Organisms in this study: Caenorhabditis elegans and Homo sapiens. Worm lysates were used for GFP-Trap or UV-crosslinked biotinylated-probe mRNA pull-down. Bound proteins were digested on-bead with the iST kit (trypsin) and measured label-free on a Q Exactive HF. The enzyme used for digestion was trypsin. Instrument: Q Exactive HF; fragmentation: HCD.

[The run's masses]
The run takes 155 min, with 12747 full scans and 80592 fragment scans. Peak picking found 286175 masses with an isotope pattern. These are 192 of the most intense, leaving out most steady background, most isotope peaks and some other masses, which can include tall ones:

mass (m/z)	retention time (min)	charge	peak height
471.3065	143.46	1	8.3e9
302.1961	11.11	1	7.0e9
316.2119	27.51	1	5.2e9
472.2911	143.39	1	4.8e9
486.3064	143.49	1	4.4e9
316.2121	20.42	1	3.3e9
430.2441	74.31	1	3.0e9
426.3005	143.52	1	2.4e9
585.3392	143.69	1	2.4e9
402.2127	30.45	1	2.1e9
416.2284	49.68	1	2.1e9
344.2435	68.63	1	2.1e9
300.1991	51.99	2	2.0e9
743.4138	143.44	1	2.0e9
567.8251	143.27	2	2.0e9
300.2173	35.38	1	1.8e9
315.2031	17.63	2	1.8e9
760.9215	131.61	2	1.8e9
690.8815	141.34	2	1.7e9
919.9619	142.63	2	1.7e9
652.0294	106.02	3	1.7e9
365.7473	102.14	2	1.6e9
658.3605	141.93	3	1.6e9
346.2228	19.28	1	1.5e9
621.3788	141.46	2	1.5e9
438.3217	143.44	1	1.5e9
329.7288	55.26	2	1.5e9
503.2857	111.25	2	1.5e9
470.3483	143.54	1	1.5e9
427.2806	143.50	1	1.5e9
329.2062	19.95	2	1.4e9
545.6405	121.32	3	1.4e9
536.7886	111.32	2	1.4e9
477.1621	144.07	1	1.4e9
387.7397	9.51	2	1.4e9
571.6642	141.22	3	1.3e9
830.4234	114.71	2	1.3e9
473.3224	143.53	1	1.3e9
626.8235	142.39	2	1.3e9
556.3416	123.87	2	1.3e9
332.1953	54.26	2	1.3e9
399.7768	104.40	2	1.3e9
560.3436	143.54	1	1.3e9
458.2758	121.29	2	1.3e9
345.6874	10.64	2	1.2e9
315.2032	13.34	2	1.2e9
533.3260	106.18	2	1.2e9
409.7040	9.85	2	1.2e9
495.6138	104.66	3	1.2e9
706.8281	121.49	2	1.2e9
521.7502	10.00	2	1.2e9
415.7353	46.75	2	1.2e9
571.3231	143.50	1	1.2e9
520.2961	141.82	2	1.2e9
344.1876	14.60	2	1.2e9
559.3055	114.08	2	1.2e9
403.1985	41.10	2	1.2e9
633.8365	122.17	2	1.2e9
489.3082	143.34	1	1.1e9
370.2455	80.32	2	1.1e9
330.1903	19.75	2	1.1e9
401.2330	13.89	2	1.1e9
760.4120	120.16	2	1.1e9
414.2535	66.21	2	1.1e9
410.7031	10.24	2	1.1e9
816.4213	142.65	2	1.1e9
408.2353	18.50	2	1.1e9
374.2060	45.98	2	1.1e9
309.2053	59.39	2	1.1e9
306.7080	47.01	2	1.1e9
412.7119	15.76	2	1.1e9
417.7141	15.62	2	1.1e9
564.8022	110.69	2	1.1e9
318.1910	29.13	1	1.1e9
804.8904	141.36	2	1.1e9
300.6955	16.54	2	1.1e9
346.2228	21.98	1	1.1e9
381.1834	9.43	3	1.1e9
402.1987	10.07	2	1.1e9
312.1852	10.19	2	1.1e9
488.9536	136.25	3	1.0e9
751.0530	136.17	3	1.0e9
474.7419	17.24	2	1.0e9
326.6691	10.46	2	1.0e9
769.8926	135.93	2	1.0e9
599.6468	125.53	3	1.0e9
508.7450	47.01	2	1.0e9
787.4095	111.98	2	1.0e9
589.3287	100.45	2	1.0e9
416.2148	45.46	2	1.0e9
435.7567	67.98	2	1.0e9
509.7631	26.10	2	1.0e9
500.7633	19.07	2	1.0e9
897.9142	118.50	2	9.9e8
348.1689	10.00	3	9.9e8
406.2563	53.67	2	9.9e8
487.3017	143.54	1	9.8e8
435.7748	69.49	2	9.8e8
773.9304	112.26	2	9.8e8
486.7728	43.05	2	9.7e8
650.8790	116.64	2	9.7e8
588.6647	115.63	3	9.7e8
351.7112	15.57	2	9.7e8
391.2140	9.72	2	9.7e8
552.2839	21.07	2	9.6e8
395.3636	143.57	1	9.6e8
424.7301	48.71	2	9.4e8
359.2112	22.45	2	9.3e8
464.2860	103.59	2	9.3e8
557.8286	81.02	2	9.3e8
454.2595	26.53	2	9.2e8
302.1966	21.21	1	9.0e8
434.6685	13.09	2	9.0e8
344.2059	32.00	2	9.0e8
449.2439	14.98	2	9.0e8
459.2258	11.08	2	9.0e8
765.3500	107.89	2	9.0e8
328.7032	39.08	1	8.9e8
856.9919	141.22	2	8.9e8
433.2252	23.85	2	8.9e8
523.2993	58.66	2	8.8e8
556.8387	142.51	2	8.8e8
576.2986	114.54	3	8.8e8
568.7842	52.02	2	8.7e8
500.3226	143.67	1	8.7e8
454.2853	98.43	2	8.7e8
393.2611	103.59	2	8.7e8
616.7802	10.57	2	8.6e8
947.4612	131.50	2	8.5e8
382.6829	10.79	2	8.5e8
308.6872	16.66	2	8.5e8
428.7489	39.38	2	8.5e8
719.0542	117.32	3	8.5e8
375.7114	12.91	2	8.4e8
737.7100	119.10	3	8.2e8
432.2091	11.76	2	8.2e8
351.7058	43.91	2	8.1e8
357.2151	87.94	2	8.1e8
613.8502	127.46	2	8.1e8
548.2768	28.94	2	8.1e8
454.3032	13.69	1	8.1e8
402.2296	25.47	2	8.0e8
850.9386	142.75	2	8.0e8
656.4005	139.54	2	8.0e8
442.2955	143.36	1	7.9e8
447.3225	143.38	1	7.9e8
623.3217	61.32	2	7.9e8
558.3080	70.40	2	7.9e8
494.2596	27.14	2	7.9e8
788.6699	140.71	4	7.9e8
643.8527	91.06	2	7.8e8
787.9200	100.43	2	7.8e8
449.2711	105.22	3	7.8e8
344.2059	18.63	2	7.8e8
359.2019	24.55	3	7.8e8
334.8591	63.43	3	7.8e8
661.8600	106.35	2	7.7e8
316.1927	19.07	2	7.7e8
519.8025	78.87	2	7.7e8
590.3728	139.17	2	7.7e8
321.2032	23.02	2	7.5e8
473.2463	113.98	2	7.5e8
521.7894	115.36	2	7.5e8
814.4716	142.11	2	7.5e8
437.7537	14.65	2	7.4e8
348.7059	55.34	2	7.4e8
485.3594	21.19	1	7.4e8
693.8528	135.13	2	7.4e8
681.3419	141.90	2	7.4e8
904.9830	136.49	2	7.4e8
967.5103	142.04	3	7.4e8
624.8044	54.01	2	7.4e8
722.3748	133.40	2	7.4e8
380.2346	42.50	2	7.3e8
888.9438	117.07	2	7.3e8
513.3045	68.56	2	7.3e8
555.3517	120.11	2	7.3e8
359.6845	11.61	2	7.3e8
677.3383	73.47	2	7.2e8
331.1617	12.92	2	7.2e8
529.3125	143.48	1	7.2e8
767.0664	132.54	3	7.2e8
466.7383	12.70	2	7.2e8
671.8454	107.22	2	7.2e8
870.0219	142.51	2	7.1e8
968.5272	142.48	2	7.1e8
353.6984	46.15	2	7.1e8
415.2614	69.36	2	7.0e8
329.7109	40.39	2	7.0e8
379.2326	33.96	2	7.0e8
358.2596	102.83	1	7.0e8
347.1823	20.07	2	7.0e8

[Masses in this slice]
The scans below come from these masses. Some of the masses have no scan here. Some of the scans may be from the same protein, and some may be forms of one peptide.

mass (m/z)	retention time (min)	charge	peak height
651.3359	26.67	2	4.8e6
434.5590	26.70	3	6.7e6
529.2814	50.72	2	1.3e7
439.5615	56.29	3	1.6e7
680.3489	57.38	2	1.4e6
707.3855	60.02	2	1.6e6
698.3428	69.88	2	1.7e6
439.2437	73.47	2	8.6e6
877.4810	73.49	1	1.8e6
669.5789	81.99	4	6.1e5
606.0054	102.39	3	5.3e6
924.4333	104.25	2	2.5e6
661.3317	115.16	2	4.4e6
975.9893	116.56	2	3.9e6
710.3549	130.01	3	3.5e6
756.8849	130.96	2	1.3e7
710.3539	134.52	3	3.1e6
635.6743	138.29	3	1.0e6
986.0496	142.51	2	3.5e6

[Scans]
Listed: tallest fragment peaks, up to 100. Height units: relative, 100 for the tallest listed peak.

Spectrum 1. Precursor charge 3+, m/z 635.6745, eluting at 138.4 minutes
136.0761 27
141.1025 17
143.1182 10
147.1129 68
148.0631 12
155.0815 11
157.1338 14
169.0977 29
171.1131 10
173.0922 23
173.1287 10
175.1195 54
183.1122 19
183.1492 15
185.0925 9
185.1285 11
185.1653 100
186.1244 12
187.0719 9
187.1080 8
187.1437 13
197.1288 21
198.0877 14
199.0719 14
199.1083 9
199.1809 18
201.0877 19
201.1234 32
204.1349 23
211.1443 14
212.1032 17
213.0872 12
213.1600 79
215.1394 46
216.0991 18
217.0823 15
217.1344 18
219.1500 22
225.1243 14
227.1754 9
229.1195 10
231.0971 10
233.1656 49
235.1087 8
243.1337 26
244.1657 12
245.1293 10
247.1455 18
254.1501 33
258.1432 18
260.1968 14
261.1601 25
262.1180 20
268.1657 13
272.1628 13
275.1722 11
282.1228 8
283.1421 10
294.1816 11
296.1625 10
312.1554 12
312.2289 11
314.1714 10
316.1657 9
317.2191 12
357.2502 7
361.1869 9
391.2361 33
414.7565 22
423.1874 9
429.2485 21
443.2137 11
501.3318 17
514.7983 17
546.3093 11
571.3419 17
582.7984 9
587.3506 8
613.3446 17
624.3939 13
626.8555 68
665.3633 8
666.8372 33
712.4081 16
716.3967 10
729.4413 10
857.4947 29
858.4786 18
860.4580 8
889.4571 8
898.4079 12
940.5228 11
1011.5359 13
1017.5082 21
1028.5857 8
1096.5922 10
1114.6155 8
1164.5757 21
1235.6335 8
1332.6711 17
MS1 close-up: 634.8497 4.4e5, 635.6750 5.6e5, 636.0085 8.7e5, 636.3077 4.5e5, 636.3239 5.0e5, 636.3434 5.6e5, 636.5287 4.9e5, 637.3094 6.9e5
ID: VLVFNPAFGASHSNFLGK
Certainty: 99%
From: glucuronosyltransferase (ugt-17, A5JYT6)
Ion assignments: 185.1653: a2; 213.1600: b2; 147.1129: y1; 666.8372: y13++; 204.1349: y2; 1017.5082: y10; 1164.5757: y11; 216.0991: internal GAS; 1332.6711: y13; 198.0877: internal GAS-H2O; 186.1244: y2-H2O; 317.2191: y3; 312.2289: b3; 283.1421: internal NPA; 361.1869: internal VFN; 316.1657: internal PAF; 582.7984: y11++; 665.3633: y6; 187.1080: y2-NH3; 889.4571: y8

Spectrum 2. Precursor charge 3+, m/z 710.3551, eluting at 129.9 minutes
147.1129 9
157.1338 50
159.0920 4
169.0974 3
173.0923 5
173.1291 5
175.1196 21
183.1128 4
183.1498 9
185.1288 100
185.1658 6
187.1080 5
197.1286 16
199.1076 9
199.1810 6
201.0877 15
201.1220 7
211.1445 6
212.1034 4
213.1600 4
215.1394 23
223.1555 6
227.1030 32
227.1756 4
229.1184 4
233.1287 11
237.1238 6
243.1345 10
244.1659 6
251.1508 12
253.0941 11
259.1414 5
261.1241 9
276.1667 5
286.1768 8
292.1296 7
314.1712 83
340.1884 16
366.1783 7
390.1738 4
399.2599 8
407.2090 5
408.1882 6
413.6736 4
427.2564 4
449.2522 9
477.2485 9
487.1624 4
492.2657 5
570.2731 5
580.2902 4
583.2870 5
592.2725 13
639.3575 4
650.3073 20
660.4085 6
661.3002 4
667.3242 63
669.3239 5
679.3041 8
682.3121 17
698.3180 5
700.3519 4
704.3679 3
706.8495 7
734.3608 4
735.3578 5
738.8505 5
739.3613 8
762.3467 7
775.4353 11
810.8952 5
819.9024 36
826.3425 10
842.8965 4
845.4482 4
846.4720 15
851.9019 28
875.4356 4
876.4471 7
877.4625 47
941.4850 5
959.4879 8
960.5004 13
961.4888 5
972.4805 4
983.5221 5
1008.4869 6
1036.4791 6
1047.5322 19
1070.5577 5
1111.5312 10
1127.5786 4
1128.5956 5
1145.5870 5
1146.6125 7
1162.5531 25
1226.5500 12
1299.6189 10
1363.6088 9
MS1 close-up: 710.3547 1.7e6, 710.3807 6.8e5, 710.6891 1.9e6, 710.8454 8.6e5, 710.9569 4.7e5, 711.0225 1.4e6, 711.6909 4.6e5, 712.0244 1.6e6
ID: LAEIPELHDSM[Oxidation]PLPYMTR
Certainty: 99%
From: Acyl-coenzyme A oxidase acox-1.1 (acox-1.1, O62140)
Ion assignments: 185.1288: b2; 314.1712: b3; 667.3242: y5; 157.1338: a2; 877.4625: y7; 819.9024: y14-CH4SO++; 227.1030: internal PE; 851.9019: y14++; 1162.5531: y10-CH4SO; 215.1394: internal EI-CO; 175.1196: y1; 1047.5322: y9-CH4SO; 682.3121: y11++; 340.1884: internal EIP; 201.0877: internal AE; 960.5004: y8-CH4SO; 592.2725: internal PELHD; 1226.5500: y10; 251.1508: internal LH; 253.0941: internal HD; 233.1287: internal PY-CO; 243.1345: internal EI; 1111.5312: y9; 1299.6189: y11-CH4SO; 477.2485: internal PELH; 199.1076: internal PE-CO; 1363.6088: y11; 183.1498: internal IP-CO; 261.1241: internal PY; 679.3041: internal PELHDS; 399.2599: a4; 286.1768: a3; 366.1783: internal LHD; 1008.4869: y17++; 211.1445: internal IP; 223.1555: internal LH-CO; 407.2090: y3; 173.0923: internal AE-CO; 738.8505: y12++; 570.2731: y4; 259.1414: y2-NH3; 276.1667: y2; 842.8965: y14-H2O++; 427.2564: b4; 487.1624: internal HDSM[Oxidation]

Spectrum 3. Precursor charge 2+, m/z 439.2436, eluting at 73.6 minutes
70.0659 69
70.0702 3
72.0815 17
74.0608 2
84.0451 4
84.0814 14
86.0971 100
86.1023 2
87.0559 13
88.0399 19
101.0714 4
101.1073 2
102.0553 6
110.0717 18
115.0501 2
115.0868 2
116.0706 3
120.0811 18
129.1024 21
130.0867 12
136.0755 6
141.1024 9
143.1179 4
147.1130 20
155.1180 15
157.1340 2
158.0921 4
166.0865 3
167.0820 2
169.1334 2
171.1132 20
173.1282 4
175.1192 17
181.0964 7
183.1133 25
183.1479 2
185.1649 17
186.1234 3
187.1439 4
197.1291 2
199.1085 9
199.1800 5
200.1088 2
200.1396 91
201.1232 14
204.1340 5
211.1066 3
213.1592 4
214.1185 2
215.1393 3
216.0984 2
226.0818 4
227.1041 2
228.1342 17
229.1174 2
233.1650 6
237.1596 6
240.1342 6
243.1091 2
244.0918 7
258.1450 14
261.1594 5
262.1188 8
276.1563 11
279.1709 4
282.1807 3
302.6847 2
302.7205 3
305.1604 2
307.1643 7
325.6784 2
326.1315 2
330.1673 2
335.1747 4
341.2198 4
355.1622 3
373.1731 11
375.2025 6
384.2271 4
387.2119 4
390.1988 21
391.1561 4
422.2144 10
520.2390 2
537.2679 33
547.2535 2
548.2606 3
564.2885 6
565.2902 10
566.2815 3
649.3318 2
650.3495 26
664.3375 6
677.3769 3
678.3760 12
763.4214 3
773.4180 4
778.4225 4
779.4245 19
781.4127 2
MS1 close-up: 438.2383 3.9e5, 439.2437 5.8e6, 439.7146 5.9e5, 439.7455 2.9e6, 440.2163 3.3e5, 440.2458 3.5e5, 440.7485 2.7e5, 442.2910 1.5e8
ID: NLLFNEK
Certainty: 99%
From: Large ribosomal subunit protein uL3m (mrps-18C, P49404)
Ion assignments: 86.0971: immonium L/I; 200.1396: a2; 537.2679: y4; 650.3495: y5; 390.1988: y3; 129.1024: y1-H2O; 147.1130: y1; 120.0811: immonium F; 228.1342: b2; 84.0814: immonium K-NH3; 258.1450: y2-H2O; 87.0559: a1; 130.0867: y1-NH3; 373.1731: y3-NH3; 276.1563: y2; 262.1188: internal FN; 244.0918: internal NE; 233.1650: internal LF-CO; 375.2025: internal LFN; 102.0553: immonium E; 261.1594: internal LF; 84.0451: immonium E-H2O; 341.2198: b3; 226.0818: internal NE-H2O; 211.1066: b2-NH3; 101.1073: immonium K; 325.6784: y5++; 216.0984: internal NE-CO; 520.2390: y4-NH3

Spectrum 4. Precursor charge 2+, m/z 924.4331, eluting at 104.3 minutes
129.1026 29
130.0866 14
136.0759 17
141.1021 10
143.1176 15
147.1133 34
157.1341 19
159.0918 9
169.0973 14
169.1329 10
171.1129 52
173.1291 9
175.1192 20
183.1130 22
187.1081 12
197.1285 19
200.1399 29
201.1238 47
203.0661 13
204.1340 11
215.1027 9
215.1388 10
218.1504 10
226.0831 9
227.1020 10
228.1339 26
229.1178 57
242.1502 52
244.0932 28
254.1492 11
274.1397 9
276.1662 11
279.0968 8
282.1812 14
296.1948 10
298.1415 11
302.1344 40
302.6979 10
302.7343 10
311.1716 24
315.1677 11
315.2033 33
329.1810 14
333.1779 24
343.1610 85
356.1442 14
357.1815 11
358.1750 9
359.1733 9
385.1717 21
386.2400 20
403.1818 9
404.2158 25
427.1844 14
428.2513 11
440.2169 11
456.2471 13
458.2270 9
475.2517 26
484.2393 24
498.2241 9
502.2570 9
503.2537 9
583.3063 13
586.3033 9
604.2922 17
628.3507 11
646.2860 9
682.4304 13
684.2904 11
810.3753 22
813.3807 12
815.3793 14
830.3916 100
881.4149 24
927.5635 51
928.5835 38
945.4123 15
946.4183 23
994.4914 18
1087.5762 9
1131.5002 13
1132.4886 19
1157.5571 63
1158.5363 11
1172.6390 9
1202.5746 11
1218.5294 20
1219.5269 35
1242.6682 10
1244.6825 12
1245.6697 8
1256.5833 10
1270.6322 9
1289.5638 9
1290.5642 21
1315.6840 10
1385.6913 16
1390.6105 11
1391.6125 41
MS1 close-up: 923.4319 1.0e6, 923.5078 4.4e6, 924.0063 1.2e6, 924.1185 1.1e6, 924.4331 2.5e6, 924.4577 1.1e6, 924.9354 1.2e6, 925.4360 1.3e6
ID: VENLTASWDPEEAAGEK via the M+2 peak
Certainty: 99%
From: Multidrug resistance protein mrp-7 (mrp-7, Q9U2G5)
Ion assignments: 830.3916: y8; 343.1610: b3; 229.1178: b2; 201.1238: a2; 1391.6125: y13 iso1; 1219.5269: y11 iso1; 147.1133: y1; 129.1026: y1-H2O; 475.2517: y5; 404.2158: y4; 311.1716: internal NLT-H2O; 333.1779: y3; 946.4183: y9 iso1; 1290.5642: y12 iso1; 1218.5294: y11; 604.2922: y6; 945.4123: y9; 427.1844: internal PEEA; 329.1810: internal NLT; 356.1442: internal PEE; 130.0866: y1-NH3; 456.2471: b4; 1131.5002: y10; 315.1677: a3; 1390.6105: y13; 428.2513: a4; 1289.5638: y12; 458.2270: y5-NH3; 498.2241: internal PEEAA; 159.0918: immonium W

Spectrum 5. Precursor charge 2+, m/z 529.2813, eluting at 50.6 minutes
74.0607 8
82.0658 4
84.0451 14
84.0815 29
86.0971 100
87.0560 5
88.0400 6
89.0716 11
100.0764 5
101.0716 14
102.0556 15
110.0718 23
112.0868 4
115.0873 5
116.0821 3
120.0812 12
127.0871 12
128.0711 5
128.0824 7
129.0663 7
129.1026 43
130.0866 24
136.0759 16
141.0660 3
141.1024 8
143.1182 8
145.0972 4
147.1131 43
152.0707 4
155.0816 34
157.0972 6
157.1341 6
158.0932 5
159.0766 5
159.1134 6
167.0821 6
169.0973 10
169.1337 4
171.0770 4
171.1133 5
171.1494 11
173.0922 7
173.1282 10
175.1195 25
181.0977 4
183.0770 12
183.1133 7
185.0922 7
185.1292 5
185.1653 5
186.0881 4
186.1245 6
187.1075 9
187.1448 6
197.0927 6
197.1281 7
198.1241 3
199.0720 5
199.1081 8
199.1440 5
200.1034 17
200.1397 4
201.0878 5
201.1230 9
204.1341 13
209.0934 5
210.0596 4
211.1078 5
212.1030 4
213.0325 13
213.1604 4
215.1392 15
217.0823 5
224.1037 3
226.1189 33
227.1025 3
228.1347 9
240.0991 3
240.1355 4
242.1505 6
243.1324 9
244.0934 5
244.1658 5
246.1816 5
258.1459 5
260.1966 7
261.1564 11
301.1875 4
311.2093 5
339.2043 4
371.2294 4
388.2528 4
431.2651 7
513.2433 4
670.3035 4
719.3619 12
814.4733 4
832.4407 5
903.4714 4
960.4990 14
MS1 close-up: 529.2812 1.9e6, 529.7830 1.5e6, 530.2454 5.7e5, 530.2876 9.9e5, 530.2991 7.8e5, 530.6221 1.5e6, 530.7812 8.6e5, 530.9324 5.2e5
ID: PGALSEDQLK
Certainty: 99%
From: Small COPII coat GTPase SAR1 (sar-1, Q23445)
Ion assignments: 86.0971: immonium L/I; 147.1131: y1; 129.1026: y1-H2O; 155.0816: b2; 226.1189: b3; 84.0815: immonium K-NH3; 130.0866: y1-NH3; 102.0556: immonium E; 101.0716: immonium Q; 84.0451: immonium E-H2O; 960.4990: y9; 719.3619: y6; 127.0871: a2; 260.1966: y2; 88.0400: immonium D; 242.1505: internal GAL; 832.4407: y7; 311.2093: a4; 388.2528: y3; 371.2294: y3-NH3; 903.4714: y8; 339.2043: b4; 670.3035: b7; 198.1241: a3

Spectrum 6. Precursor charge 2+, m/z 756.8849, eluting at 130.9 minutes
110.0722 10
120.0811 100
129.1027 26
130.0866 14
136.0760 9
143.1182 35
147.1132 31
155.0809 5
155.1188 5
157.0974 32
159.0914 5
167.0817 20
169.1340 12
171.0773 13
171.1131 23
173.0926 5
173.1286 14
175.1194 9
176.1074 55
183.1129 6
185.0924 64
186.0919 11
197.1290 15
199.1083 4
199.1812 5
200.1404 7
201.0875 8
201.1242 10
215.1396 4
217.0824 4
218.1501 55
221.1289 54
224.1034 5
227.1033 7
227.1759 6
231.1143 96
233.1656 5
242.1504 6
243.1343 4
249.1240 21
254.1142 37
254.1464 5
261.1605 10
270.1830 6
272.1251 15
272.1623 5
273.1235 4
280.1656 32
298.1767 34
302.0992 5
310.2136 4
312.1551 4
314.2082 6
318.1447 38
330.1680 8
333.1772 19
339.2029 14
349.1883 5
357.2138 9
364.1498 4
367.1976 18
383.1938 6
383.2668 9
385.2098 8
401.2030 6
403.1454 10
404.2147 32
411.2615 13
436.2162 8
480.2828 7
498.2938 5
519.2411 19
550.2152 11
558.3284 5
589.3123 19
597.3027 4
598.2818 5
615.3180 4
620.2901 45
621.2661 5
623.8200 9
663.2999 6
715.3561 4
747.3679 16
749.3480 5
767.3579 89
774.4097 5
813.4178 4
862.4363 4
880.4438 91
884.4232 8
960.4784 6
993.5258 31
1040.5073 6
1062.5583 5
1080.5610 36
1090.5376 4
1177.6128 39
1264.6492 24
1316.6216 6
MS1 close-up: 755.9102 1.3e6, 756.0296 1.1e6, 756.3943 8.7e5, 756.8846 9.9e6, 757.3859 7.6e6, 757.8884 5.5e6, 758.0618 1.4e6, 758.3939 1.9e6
ID: FTSPSILFTDADAK
Certainty: 99%
From: Large ribosomal subunit protein uL3m (mrps-18C, P49404)
Ion assignments: 120.0811: immonium F; 231.1143: b2-H2O; 880.4438: y8; 767.3579: y7; 185.0924: internal SP; 218.1501: y2; 221.1289: a2; 620.2901: y6; 1177.6128: y11; 318.1447: b3-H2O; 254.1142: internal SPS-H2O; 1080.5610: y10; 298.1767: internal PSI; 404.2147: y4; 280.1656: internal PSI-H2O; 157.0974: internal SP-CO; 147.1132: y1; 993.5258: y9; 129.1027: y1-H2O; 1264.6492: y12; 249.1240: b2; 167.0817: internal SP-H2O; 589.3123: y11++; 333.1772: y3; 519.2411: y5; 272.1251: internal SPS; 130.0866: y1-NH3; 411.2615: internal PSIL; 403.1454: internal TDAD; 201.1242: y2-NH3; 261.1605: internal LF; 623.8200: y12-H2O++; 385.2098: internal SPSI; 200.1404: y2-H2O; 314.2082: internal SIL; 227.1759: internal IL; 199.1812: internal IL-CO; 302.0992: internal DAD; 558.3284: internal PSILF; 1062.5583: y10-H2O; 749.3480: y7-H2O; 233.1656: internal LF-CO; 364.1498: internal FTD; 217.0824: internal TD; 862.4363: y8-H2O; 615.3180: b6-H2O

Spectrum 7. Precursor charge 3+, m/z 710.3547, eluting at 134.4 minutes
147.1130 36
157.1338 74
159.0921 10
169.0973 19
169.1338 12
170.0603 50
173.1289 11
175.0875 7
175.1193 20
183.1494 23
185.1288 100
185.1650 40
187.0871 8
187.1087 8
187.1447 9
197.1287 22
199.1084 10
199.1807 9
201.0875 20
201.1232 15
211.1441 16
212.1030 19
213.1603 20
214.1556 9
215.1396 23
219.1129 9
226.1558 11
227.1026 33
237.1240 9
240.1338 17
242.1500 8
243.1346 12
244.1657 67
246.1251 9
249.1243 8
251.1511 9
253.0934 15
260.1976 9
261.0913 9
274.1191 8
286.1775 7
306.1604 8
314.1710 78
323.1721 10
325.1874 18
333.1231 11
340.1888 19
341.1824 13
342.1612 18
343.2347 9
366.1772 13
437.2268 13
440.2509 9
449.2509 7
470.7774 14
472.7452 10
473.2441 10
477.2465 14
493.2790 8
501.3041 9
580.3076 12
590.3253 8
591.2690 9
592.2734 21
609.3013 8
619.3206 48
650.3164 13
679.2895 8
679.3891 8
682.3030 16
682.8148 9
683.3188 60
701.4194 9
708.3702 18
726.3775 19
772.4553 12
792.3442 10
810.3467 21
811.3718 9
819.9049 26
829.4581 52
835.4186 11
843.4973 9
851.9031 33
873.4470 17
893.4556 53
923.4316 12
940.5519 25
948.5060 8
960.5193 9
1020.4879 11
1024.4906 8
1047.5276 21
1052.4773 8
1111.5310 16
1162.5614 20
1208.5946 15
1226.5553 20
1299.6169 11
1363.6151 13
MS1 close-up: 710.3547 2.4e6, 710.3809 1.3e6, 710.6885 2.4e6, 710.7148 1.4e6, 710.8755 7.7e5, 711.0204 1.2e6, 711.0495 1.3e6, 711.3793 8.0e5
Same precursor as scan 2, but 5 min later. A modification may sit on another residue here, which would move the fragments between the two sites. The peaks in common include scan 2's b2, b3, y1, y9, y10, y11 and y14++.
ID: LAEIPELHDSMPLPYM[Oxidation]TR
Certainty: 99%
From: Acyl-coenzyme A oxidase acox-1.1 (acox-1.1, O62140)
Ion assignments: 185.1288: b2; 314.1710: b3; 157.1338: a2; 683.3188: y5; 893.4556: y7; 829.4581: y7-CH4SO; 619.3206: y5-CH4SO; 851.9031: y14++; 819.9049: y14-CH4SO++; 592.2734: internal PELHD; 1047.5276: y9-CH4SO; 1162.5614: y10-CH4SO; 1226.5553: y10; 175.1193: y1; 340.1888: internal EIP; 212.1030: y3++; 342.1612: y5++; 1111.5310: y9; 477.2465: internal PELH; 1363.6151: y11; 366.1772: internal LHD; 1299.6169: y11-CH4SO; 1024.4906: y8; 286.1775: a3
Probable second peptide in the scan: NPLNSTVFAASSPAATVASVPK, charge 3, m/z 710.38; its peaks: 147.1130: y1; 244.1657: y2; 325.1874: b3; 343.2347: y3; 501.3041: y5; 701.4194: y7; 726.3775: b7; 772.4553: y8; 843.4973: y9; 873.4470: b8; 940.5519: y10

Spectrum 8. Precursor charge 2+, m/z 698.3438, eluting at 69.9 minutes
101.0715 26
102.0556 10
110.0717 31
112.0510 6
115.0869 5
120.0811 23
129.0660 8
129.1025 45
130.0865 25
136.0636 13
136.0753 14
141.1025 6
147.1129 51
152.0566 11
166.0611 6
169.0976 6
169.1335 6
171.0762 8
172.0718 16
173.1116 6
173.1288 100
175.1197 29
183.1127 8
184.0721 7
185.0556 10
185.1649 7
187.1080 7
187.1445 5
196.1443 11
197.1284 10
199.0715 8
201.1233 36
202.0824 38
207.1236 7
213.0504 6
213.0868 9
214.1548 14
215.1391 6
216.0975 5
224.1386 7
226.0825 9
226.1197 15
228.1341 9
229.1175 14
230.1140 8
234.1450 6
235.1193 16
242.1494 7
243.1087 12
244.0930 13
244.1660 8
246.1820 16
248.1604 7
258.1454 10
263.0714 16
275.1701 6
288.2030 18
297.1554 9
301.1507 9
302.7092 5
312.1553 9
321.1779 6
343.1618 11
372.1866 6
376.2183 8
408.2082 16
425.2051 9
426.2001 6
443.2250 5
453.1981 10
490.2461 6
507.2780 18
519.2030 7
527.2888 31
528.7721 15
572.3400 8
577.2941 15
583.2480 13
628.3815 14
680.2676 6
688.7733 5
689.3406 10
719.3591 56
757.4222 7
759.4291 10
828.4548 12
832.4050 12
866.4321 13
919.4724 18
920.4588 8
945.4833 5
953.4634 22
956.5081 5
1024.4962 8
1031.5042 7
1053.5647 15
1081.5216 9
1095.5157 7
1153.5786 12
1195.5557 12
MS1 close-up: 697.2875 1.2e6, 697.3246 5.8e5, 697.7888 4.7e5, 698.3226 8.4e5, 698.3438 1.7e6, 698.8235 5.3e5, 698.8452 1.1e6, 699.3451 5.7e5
ID: TVNGASFPDVSSSK
Certainty: 99%
From: EGF-like domain-containing protein (CELE_R09H10.5, Q21884)
Ion assignments: 173.1288: a2; 719.3591: y7; 147.1129: y1; 129.1025: y1-H2O; 201.1233: b2; 130.0865: y1-NH3; 120.0811: immonium F; 953.4634: y9; 507.2780: y5; 408.2082: y4; 866.4321: y8; 243.1087: internal NGA; 1195.5557: y12; 689.3406: precursor-H2O++; 1081.5216: y11; 425.2051: y8-NH3++; 297.1554: b3-H2O; 312.1553: internal PDV; 1024.4962: y10; 183.1127: b2-H2O; 234.1450: y2; 321.1779: y3; 490.2461: y5-NH3; 426.2001: b5-NH3; 372.1866: b4; 443.2250: b5; 216.0975: internal GAS

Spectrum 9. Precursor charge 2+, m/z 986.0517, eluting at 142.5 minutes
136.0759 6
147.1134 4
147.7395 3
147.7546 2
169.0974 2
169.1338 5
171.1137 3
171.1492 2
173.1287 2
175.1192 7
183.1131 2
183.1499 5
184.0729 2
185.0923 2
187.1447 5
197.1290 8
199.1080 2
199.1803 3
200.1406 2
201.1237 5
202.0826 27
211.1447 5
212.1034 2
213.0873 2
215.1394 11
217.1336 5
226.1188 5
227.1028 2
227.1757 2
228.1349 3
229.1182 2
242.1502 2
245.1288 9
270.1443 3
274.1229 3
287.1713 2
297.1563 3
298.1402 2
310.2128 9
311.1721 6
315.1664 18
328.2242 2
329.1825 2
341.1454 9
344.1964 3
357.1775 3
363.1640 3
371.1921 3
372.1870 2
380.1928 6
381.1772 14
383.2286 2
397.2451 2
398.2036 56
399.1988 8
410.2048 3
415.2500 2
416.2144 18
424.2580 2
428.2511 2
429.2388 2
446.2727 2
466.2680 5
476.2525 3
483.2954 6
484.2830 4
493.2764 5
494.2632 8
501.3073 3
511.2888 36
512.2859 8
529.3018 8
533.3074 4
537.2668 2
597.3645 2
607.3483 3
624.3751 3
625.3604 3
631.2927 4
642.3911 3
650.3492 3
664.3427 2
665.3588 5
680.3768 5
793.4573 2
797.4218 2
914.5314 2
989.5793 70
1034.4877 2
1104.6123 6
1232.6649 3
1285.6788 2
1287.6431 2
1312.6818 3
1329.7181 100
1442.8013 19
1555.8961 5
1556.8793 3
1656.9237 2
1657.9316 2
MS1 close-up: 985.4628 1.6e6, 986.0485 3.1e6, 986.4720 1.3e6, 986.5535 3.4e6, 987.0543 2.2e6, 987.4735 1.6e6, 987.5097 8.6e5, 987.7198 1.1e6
ID: SNITIIPQDPVLFSGTLR
Certainty: 60%
Runners-up: SNLTIIPQDPVLFSGTLR (confidence 35%)
From: Multidrug resistance protein mrp-7 (mrp-7, Q9U2G5)
Ion assignments (first sequence): 1329.7181: y12; 989.5793: y9; 398.2036: b4-H2O; 511.2888: b5-H2O; 202.0826: b2; 1442.8013: y13; 416.2144: b4; 315.1664: b3; 215.1394: internal IT; 310.2128: internal PVL; 341.1454: internal PQD; 529.3018: b5; 197.1290: internal PV; 175.1192: y1; 1104.6123: y10; 311.1721: internal NIT-H2O; 187.1447: internal IT-CO; 665.3588: y12++; 226.1188: internal PQ; 183.1499: internal IP-CO; 211.1447: internal IP; 680.3768: y6; 169.1338: internal PV-CO; 1555.8961: y14; 533.3074: y5; 228.1349: internal NI; 501.3073: a5; 624.3751: b6-H2O; 297.1563: b3-H2O; 1312.6818: y12-NH3; 1232.6649: y11; 625.3604: b6-NH3; 199.1803: internal II-CO; 650.3492: internal PQDPVL; 287.1713: a3; 227.1757: internal II; 298.1402: b3-NH3; 793.4573: y7; 184.0729: b2-H2O; 1657.9316: y15 iso1; 328.2242: internal ITI; 446.2727: y4; 1656.9237: y15; 213.0873: internal DP; 200.1406: internal NI-CO; 537.2668: internal PQDPV; 329.1825: internal NIT; 185.0923: internal DP-CO

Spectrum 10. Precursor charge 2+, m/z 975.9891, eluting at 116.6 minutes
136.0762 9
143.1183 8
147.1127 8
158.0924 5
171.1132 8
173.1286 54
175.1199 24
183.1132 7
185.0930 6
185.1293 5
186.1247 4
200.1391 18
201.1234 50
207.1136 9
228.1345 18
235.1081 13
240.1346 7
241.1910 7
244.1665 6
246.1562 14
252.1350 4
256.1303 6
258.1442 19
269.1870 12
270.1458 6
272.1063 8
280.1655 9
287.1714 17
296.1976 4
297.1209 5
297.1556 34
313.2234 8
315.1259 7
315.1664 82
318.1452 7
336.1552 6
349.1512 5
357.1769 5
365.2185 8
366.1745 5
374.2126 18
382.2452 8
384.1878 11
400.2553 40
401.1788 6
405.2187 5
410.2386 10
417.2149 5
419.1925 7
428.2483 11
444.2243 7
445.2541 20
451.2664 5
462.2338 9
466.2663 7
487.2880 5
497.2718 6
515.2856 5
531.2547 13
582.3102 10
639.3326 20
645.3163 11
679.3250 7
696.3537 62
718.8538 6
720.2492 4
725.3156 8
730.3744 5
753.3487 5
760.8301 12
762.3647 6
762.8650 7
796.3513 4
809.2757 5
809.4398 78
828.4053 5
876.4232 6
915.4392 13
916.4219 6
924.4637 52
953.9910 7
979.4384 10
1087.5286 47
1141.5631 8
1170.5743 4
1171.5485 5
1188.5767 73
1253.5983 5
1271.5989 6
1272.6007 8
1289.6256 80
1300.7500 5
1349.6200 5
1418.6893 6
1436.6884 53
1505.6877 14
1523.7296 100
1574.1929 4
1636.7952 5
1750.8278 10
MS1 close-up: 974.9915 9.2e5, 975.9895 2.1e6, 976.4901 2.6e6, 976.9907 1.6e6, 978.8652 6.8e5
ID: SLGGISFTTYDLGGHAQAR
Certainty: 99%
From: Small COPII coat GTPase SAR1 (sar-1, Q23445)
Ion assignments: 1523.7296: y14; 315.1664: b4; 1289.6256: y12; 809.4398: y8; 1188.5767: y11; 696.3537: y7; 173.1286: a2; 1436.6884: y13; 924.4637: y9; 201.1234: b2; 1087.5286: y10; 400.2553: a5; 297.1556: b4-H2O; 175.1199: y1; 445.2541: y4; 639.3326: y6; 258.1442: b3; 374.2126: y3; 228.1345: internal LGG; 287.1714: a4; 246.1562: y2; 235.1081: internal SF; 645.3163: y12++; 428.2483: b5; 582.3102: y5; 410.2386: b5-H2O; 207.1136: internal SF-CO; 136.0762: immonium Y; 171.1132: internal LG; 1272.6007: y12-NH3; 143.1183: internal LG-CO; 183.1132: b2-H2O; 679.3250: y7-NH3; 762.8650: y14++ iso1; 240.1346: b3-H2O; 318.1452: internal SFT-H2O; 336.1552: internal SFT; 762.3647: y14++; 1418.6893: y13-H2O; 718.8538: y13++; 1271.5989: y12-H2O; 497.2718: b6-H2O; 1171.5485: y11-NH3; 515.2856: b6; 487.2880: a6; 1636.7952: y15; 158.0924: y1-NH3; 1170.5743: y11-H2O

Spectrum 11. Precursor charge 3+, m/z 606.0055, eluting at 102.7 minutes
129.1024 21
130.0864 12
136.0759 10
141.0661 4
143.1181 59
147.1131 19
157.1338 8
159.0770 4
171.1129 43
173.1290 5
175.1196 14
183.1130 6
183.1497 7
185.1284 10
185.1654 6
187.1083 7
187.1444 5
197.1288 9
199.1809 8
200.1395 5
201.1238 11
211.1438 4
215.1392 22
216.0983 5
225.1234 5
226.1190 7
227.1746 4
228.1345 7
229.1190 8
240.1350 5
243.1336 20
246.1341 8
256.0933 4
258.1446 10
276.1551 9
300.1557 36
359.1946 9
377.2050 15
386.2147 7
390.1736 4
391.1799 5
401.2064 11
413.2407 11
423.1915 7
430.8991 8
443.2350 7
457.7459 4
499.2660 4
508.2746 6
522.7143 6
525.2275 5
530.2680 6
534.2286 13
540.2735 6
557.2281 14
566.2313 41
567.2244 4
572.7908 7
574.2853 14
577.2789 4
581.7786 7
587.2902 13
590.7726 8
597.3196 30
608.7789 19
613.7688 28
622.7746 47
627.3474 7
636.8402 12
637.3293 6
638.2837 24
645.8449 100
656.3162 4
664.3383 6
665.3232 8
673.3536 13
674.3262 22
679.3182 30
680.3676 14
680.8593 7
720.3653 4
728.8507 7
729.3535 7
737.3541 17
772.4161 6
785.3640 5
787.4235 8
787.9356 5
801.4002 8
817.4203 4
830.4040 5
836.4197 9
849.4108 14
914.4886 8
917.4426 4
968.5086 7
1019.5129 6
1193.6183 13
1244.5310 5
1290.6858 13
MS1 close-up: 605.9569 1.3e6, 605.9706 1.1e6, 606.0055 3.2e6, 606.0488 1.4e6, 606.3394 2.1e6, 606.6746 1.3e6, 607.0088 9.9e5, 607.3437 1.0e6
ID: AVELLPPQNVQHLTEK
Certainty: 99%
From: Survival of motor neuron-related-splicing factor 30 (tdrd-3, Q965Q9)
Ion assignments: 645.8449: y11++; 143.1181: a2; 171.1129: b2; 300.1557: b3; 597.3196: y10++; 129.1024: y1-H2O; 147.1131: y1; 377.2050: y3; 1290.6858: y11; 1193.6183: y10; 130.0864: y1-NH3; 636.8402: y11-H2O++; 413.2407: b4; 258.1446: y2-H2O; 276.1551: y2; 359.1946: y3-H2O; 627.3474: y5; 968.5086: y8; 664.3383: internal PPQNVQ; 540.2735: y9-NH3++; 637.3293: y11-NH3++

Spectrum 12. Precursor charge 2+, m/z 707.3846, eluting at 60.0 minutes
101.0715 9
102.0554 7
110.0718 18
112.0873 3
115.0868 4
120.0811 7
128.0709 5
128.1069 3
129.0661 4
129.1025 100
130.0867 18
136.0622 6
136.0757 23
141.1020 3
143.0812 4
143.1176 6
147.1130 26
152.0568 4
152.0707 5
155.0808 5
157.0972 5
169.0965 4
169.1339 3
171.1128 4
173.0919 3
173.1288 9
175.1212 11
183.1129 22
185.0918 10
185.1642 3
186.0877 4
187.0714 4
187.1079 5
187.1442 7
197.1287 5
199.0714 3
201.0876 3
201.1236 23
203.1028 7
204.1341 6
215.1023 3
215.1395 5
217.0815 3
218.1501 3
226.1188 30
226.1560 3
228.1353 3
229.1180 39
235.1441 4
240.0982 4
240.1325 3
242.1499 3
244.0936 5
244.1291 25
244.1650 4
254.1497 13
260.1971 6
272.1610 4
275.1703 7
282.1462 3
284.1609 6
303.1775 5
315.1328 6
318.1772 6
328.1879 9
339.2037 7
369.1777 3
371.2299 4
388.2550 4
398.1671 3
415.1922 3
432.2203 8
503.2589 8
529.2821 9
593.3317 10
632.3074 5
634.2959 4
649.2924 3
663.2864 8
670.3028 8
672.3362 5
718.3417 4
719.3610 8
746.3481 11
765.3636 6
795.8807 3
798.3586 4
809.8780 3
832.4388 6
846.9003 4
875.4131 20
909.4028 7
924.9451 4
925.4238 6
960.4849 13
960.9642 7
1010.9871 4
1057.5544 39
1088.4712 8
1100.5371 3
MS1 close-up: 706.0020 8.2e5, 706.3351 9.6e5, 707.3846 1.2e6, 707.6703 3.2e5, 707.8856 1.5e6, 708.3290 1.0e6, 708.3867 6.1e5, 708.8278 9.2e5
Compared with scan 5, this peptide measures about 356.21 Da heavier. The peaks in common include scan 5's y1, y2, y3, y6, y7 and y9.
ID: IDKPGALSEDQLK
Certainty: 99%
From: Small COPII coat GTPase SAR1 (sar-1, Q23445)
Ion assignments: 129.1025: y1-H2O; 1057.5544: y10; 229.1180: b2; 226.1188: internal PGA; 147.1130: y1; 201.1236: a2; 130.0867: y1-NH3; 960.4849: y9; 254.1497: internal ALS-H2O; 593.3317: y11++; 101.0715: immonium Q; 529.2821: y10++; 719.3610: y6; 339.2037: b3-H2O; 102.0554: immonium E; 832.4388: y7; 260.1971: y2; 272.1610: internal ALS; 388.2550: y3; 371.2299: y3-NH3; 242.1499: internal GAL

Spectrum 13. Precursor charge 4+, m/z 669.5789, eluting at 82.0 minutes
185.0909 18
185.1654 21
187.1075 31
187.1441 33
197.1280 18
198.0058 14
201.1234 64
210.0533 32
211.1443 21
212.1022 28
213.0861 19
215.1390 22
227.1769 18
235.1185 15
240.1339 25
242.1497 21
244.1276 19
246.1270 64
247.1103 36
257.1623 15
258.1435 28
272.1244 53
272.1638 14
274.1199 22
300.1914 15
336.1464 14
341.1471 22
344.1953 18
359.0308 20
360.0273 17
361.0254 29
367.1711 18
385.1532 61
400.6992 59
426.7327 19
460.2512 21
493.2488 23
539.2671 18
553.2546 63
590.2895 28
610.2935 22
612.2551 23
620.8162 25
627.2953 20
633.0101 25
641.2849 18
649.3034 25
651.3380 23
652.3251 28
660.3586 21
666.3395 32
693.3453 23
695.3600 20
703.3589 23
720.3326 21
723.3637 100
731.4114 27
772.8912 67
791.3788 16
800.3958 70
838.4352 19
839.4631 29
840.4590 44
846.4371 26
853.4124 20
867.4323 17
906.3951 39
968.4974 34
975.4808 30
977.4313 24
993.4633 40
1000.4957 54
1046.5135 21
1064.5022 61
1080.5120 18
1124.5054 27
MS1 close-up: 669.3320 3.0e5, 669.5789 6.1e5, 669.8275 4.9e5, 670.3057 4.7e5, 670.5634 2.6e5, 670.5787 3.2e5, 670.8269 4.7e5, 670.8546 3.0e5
ID: TAGHVGETSQHLINVMEAPNEGQQK
Certainty: 90%
From: FERM domain-containing protein (tln-1, G5EGK1)
Ion assignments: 723.3637: b14++; 800.3958: y7; 772.8912: b15++; 553.2546: b11++; 400.6992: y7++; 666.3395: b13++; 212.1022: b3-H2O; 258.1435: y2-NH3; 341.1471: internal PNE; 460.2512: y4; 853.4124: y8-H2O; 367.1711: b4; 257.1623: y2-H2O

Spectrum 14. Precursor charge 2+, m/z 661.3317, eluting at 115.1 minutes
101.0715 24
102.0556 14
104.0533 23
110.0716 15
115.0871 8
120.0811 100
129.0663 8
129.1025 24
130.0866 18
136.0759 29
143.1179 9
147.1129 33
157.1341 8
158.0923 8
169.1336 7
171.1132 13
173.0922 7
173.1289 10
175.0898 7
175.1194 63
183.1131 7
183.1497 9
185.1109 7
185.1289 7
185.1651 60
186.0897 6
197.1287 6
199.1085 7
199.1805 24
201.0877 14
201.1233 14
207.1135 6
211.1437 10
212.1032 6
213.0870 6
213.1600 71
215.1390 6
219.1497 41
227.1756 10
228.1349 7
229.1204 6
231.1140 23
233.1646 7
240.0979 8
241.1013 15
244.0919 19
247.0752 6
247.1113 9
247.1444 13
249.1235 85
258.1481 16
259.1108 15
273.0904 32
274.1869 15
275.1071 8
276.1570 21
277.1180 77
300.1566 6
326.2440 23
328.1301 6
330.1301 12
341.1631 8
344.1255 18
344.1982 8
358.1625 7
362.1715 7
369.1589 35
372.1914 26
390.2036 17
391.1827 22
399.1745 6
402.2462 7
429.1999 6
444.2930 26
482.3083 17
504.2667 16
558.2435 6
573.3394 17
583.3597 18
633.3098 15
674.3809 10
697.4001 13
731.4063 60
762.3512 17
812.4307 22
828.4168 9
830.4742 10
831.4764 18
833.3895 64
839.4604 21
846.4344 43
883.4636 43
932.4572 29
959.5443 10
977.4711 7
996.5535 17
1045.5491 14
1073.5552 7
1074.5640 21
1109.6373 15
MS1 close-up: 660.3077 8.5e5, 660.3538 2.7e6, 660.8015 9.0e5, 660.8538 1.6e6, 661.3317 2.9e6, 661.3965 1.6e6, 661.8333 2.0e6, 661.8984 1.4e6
ID: EFLVAEELDEK
Certainty: 99%
From: Multidrug resistance protein mrp-7 (mrp-7, Q9U2G5)
Ion assignments: 120.0811: immonium F; 249.1235: a2; 277.1180: b2; 833.3895: y7; 147.1129: y1; 932.4572: y8; 372.1914: b3-H2O; 129.1025: y1-H2O; 391.1827: y3; 276.1570: y2; 130.0866: y1-NH3; 762.3512: y6; 390.2036: b3; 504.2667: y4; 258.1481: y2-H2O; 259.1108: b2-H2O; 633.3098: y5; 102.0556: a1; 1045.5491: y9; 330.1301: internal AEE; 358.1625: internal ELD; 300.1566: internal VAE; 429.1999: internal VAEE
Probable second peptide in the scan: VFDQVSLENLR, charge 2, m/z 660.35; its peaks: 175.1194: y1; 247.1444: b2; 362.1715: b3; 402.2462: y3; 731.4063: y6; 830.4742: y7; 1073.5552: y9

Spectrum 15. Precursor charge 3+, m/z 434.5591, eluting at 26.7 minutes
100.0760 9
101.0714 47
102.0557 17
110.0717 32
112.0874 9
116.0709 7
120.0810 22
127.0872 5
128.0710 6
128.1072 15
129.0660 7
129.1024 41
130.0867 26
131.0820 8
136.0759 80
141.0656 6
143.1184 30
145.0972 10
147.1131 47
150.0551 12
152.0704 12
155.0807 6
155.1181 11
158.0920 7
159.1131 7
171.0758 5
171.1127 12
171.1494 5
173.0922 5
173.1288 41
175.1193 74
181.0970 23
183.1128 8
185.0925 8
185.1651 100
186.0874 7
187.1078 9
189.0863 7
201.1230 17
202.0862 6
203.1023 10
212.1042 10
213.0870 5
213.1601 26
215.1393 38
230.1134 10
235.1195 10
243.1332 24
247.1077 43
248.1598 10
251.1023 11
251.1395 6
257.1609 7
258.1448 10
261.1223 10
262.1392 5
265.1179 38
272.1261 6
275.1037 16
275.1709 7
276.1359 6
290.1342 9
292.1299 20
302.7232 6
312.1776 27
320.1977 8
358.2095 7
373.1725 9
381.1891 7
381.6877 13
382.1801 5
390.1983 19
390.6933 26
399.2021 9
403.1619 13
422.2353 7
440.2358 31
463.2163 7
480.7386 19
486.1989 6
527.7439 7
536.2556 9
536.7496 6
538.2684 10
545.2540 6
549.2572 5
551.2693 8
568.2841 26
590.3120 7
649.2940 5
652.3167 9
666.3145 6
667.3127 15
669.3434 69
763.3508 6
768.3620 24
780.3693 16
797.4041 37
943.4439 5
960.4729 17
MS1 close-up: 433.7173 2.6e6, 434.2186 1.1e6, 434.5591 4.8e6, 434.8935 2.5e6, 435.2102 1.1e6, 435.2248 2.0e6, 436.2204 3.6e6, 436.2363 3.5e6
ID: VLEYQTQQHR
Certainty: 99%
From: Acyl-coenzyme A oxidase acox-1.1 (acox-1.1, O62140)
Ion assignments: 185.1651: a2; 136.0759: immonium Y; 175.1193: y1; 669.3434: y5; 101.0714: immonium Q; 215.1393: internal LE-CO; 797.4041: y6; 110.0717: immonium H; 440.2358: y3; 312.1776: y2; 213.1601: b2; 390.6933: y6-NH3++; 243.1332: internal LE; 292.1299: internal YQ; 480.7386: y7++; 390.1983: y6-H2O++; 960.4729: y7; 102.0557: immonium E; 780.3693: y6-NH3; 212.1042: internal QT-H2O; 230.1134: internal QT; 536.2556: y8-H2O++; 399.2021: y6++; 112.0874: immonium R-NH3; 652.3167: y5-NH3; 551.2693: y4-NH3; 158.0920: y1-NH3; 536.7496: y8-NH3++; 276.1359: y4-NH3++; 545.2540: y8++; 943.4439: y7-NH3

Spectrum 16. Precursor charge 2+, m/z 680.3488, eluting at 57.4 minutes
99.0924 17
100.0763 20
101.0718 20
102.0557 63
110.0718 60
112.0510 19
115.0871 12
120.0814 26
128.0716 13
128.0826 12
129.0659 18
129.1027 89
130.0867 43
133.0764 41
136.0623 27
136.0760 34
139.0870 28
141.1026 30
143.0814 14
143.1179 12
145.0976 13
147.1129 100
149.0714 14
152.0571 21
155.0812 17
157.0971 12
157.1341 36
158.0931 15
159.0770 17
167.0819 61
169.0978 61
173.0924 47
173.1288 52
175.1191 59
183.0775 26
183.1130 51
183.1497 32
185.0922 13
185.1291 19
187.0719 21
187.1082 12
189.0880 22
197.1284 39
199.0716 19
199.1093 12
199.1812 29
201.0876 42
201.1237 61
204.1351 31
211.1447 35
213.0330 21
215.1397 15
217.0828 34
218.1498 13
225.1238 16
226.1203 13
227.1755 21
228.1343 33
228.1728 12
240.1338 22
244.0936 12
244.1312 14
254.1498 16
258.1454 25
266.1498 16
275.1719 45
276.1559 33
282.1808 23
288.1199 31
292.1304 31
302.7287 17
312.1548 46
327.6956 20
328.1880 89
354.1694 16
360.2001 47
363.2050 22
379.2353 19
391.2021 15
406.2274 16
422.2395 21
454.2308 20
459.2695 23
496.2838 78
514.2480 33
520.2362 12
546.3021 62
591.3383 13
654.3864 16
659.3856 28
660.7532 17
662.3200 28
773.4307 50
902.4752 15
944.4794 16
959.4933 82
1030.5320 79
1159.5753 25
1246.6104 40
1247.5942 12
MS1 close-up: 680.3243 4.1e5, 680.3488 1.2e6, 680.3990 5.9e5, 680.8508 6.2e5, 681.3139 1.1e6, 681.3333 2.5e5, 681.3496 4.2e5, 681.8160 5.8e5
ID: ISEAGENLSVGQR
Certainty: 99%
From: Multidrug resistance protein mrp-7 (mrp-7, Q9U2G5)
Ion assignments: 959.4933: y9; 1030.5320: y10; 102.0557: immonium E; 546.3021: y5; 201.1237: b2; 175.1191: y1; 173.1288: a2; 183.1130: b2-H2O; 773.4307: y7; 360.2001: y3; 312.1548: b3-H2O; 1246.6104: y12; 288.1199: internal SEA; 659.3856: y6; 1159.5753: y11; 459.2695: y4; 101.0718: immonium Q; 158.0931: y1-NH3; 902.4752: y8; 244.1312: internal SVG; 226.1203: internal SVG-H2O

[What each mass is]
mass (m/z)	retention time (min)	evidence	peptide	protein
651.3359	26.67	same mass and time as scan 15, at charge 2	VLEYQTQQHR	acox-1.1
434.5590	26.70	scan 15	VLEYQTQQHR	acox-1.1
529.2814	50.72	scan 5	PGALSEDQLK	sar-1
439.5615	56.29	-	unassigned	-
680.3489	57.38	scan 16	ISEAGENLSVGQR	mrp-7
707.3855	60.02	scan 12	IDKPGALSEDQLK	sar-1
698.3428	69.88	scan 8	TVNGASFPDVSSSK	EGF-like domain-containing protein (Q21884)
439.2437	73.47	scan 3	NLLFNEK	mrps-18C
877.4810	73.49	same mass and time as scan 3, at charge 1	NLLFNEK	mrps-18C
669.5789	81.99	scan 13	TAGHVGETSQHLINVMEAPNEGQQK	tln-1
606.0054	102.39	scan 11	AVELLPPQNVQHLTEK	tdrd-3
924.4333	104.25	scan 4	VENLTASWDPEEAAGEK via the M+2 peak	mrp-7
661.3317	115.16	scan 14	EFLVAEELDEK	mrp-7
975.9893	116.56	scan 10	SLGGISFTTYDLGGHAQAR	sar-1
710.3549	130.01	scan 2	LAEIPELHDSM[Oxidation]PLPYMTR	acox-1.1
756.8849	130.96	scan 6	FTSPSILFTDADAK	mrps-18C
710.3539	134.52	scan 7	LAEIPELHDSMPLPYM[Oxidation]TR	acox-1.1
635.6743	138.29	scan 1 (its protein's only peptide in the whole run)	VLVFNPAFGASHSNFLGK	ugt-17 (rests on one peptide)
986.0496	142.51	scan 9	SNITIIPQDPVLFSGTLR (I or L uncertain)	mrp-7

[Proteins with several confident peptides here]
- Scans 2, 7 and 15: 2 peptides of Acyl-coenzyme A oxidase acox-1.1 (acox-1.1, O62140). These scans cover residues 51-68 and 334-343 of its 674 residues.
- Scans 3 and 6: 2 peptides of Large ribosomal subunit protein uL3m (mrps-18C, P49404). These scans cover residues 359-365 and 373-386 of its 403 residues.
- Scans 4, 9, 14 and 16: 4 peptides of Multidrug resistance protein mrp-7 (mrp-7, Q9U2G5). These scans cover residues 597-607, 624-640, 1357-1374 and 1412-1424 of its 1525 residues.
- Scans 5, 10 and 12: 3 peptides of Small COPII coat GTPase SAR1 (sar-1, Q23445). These scans cover residues 61-79 and 132-144 of its 193 residues.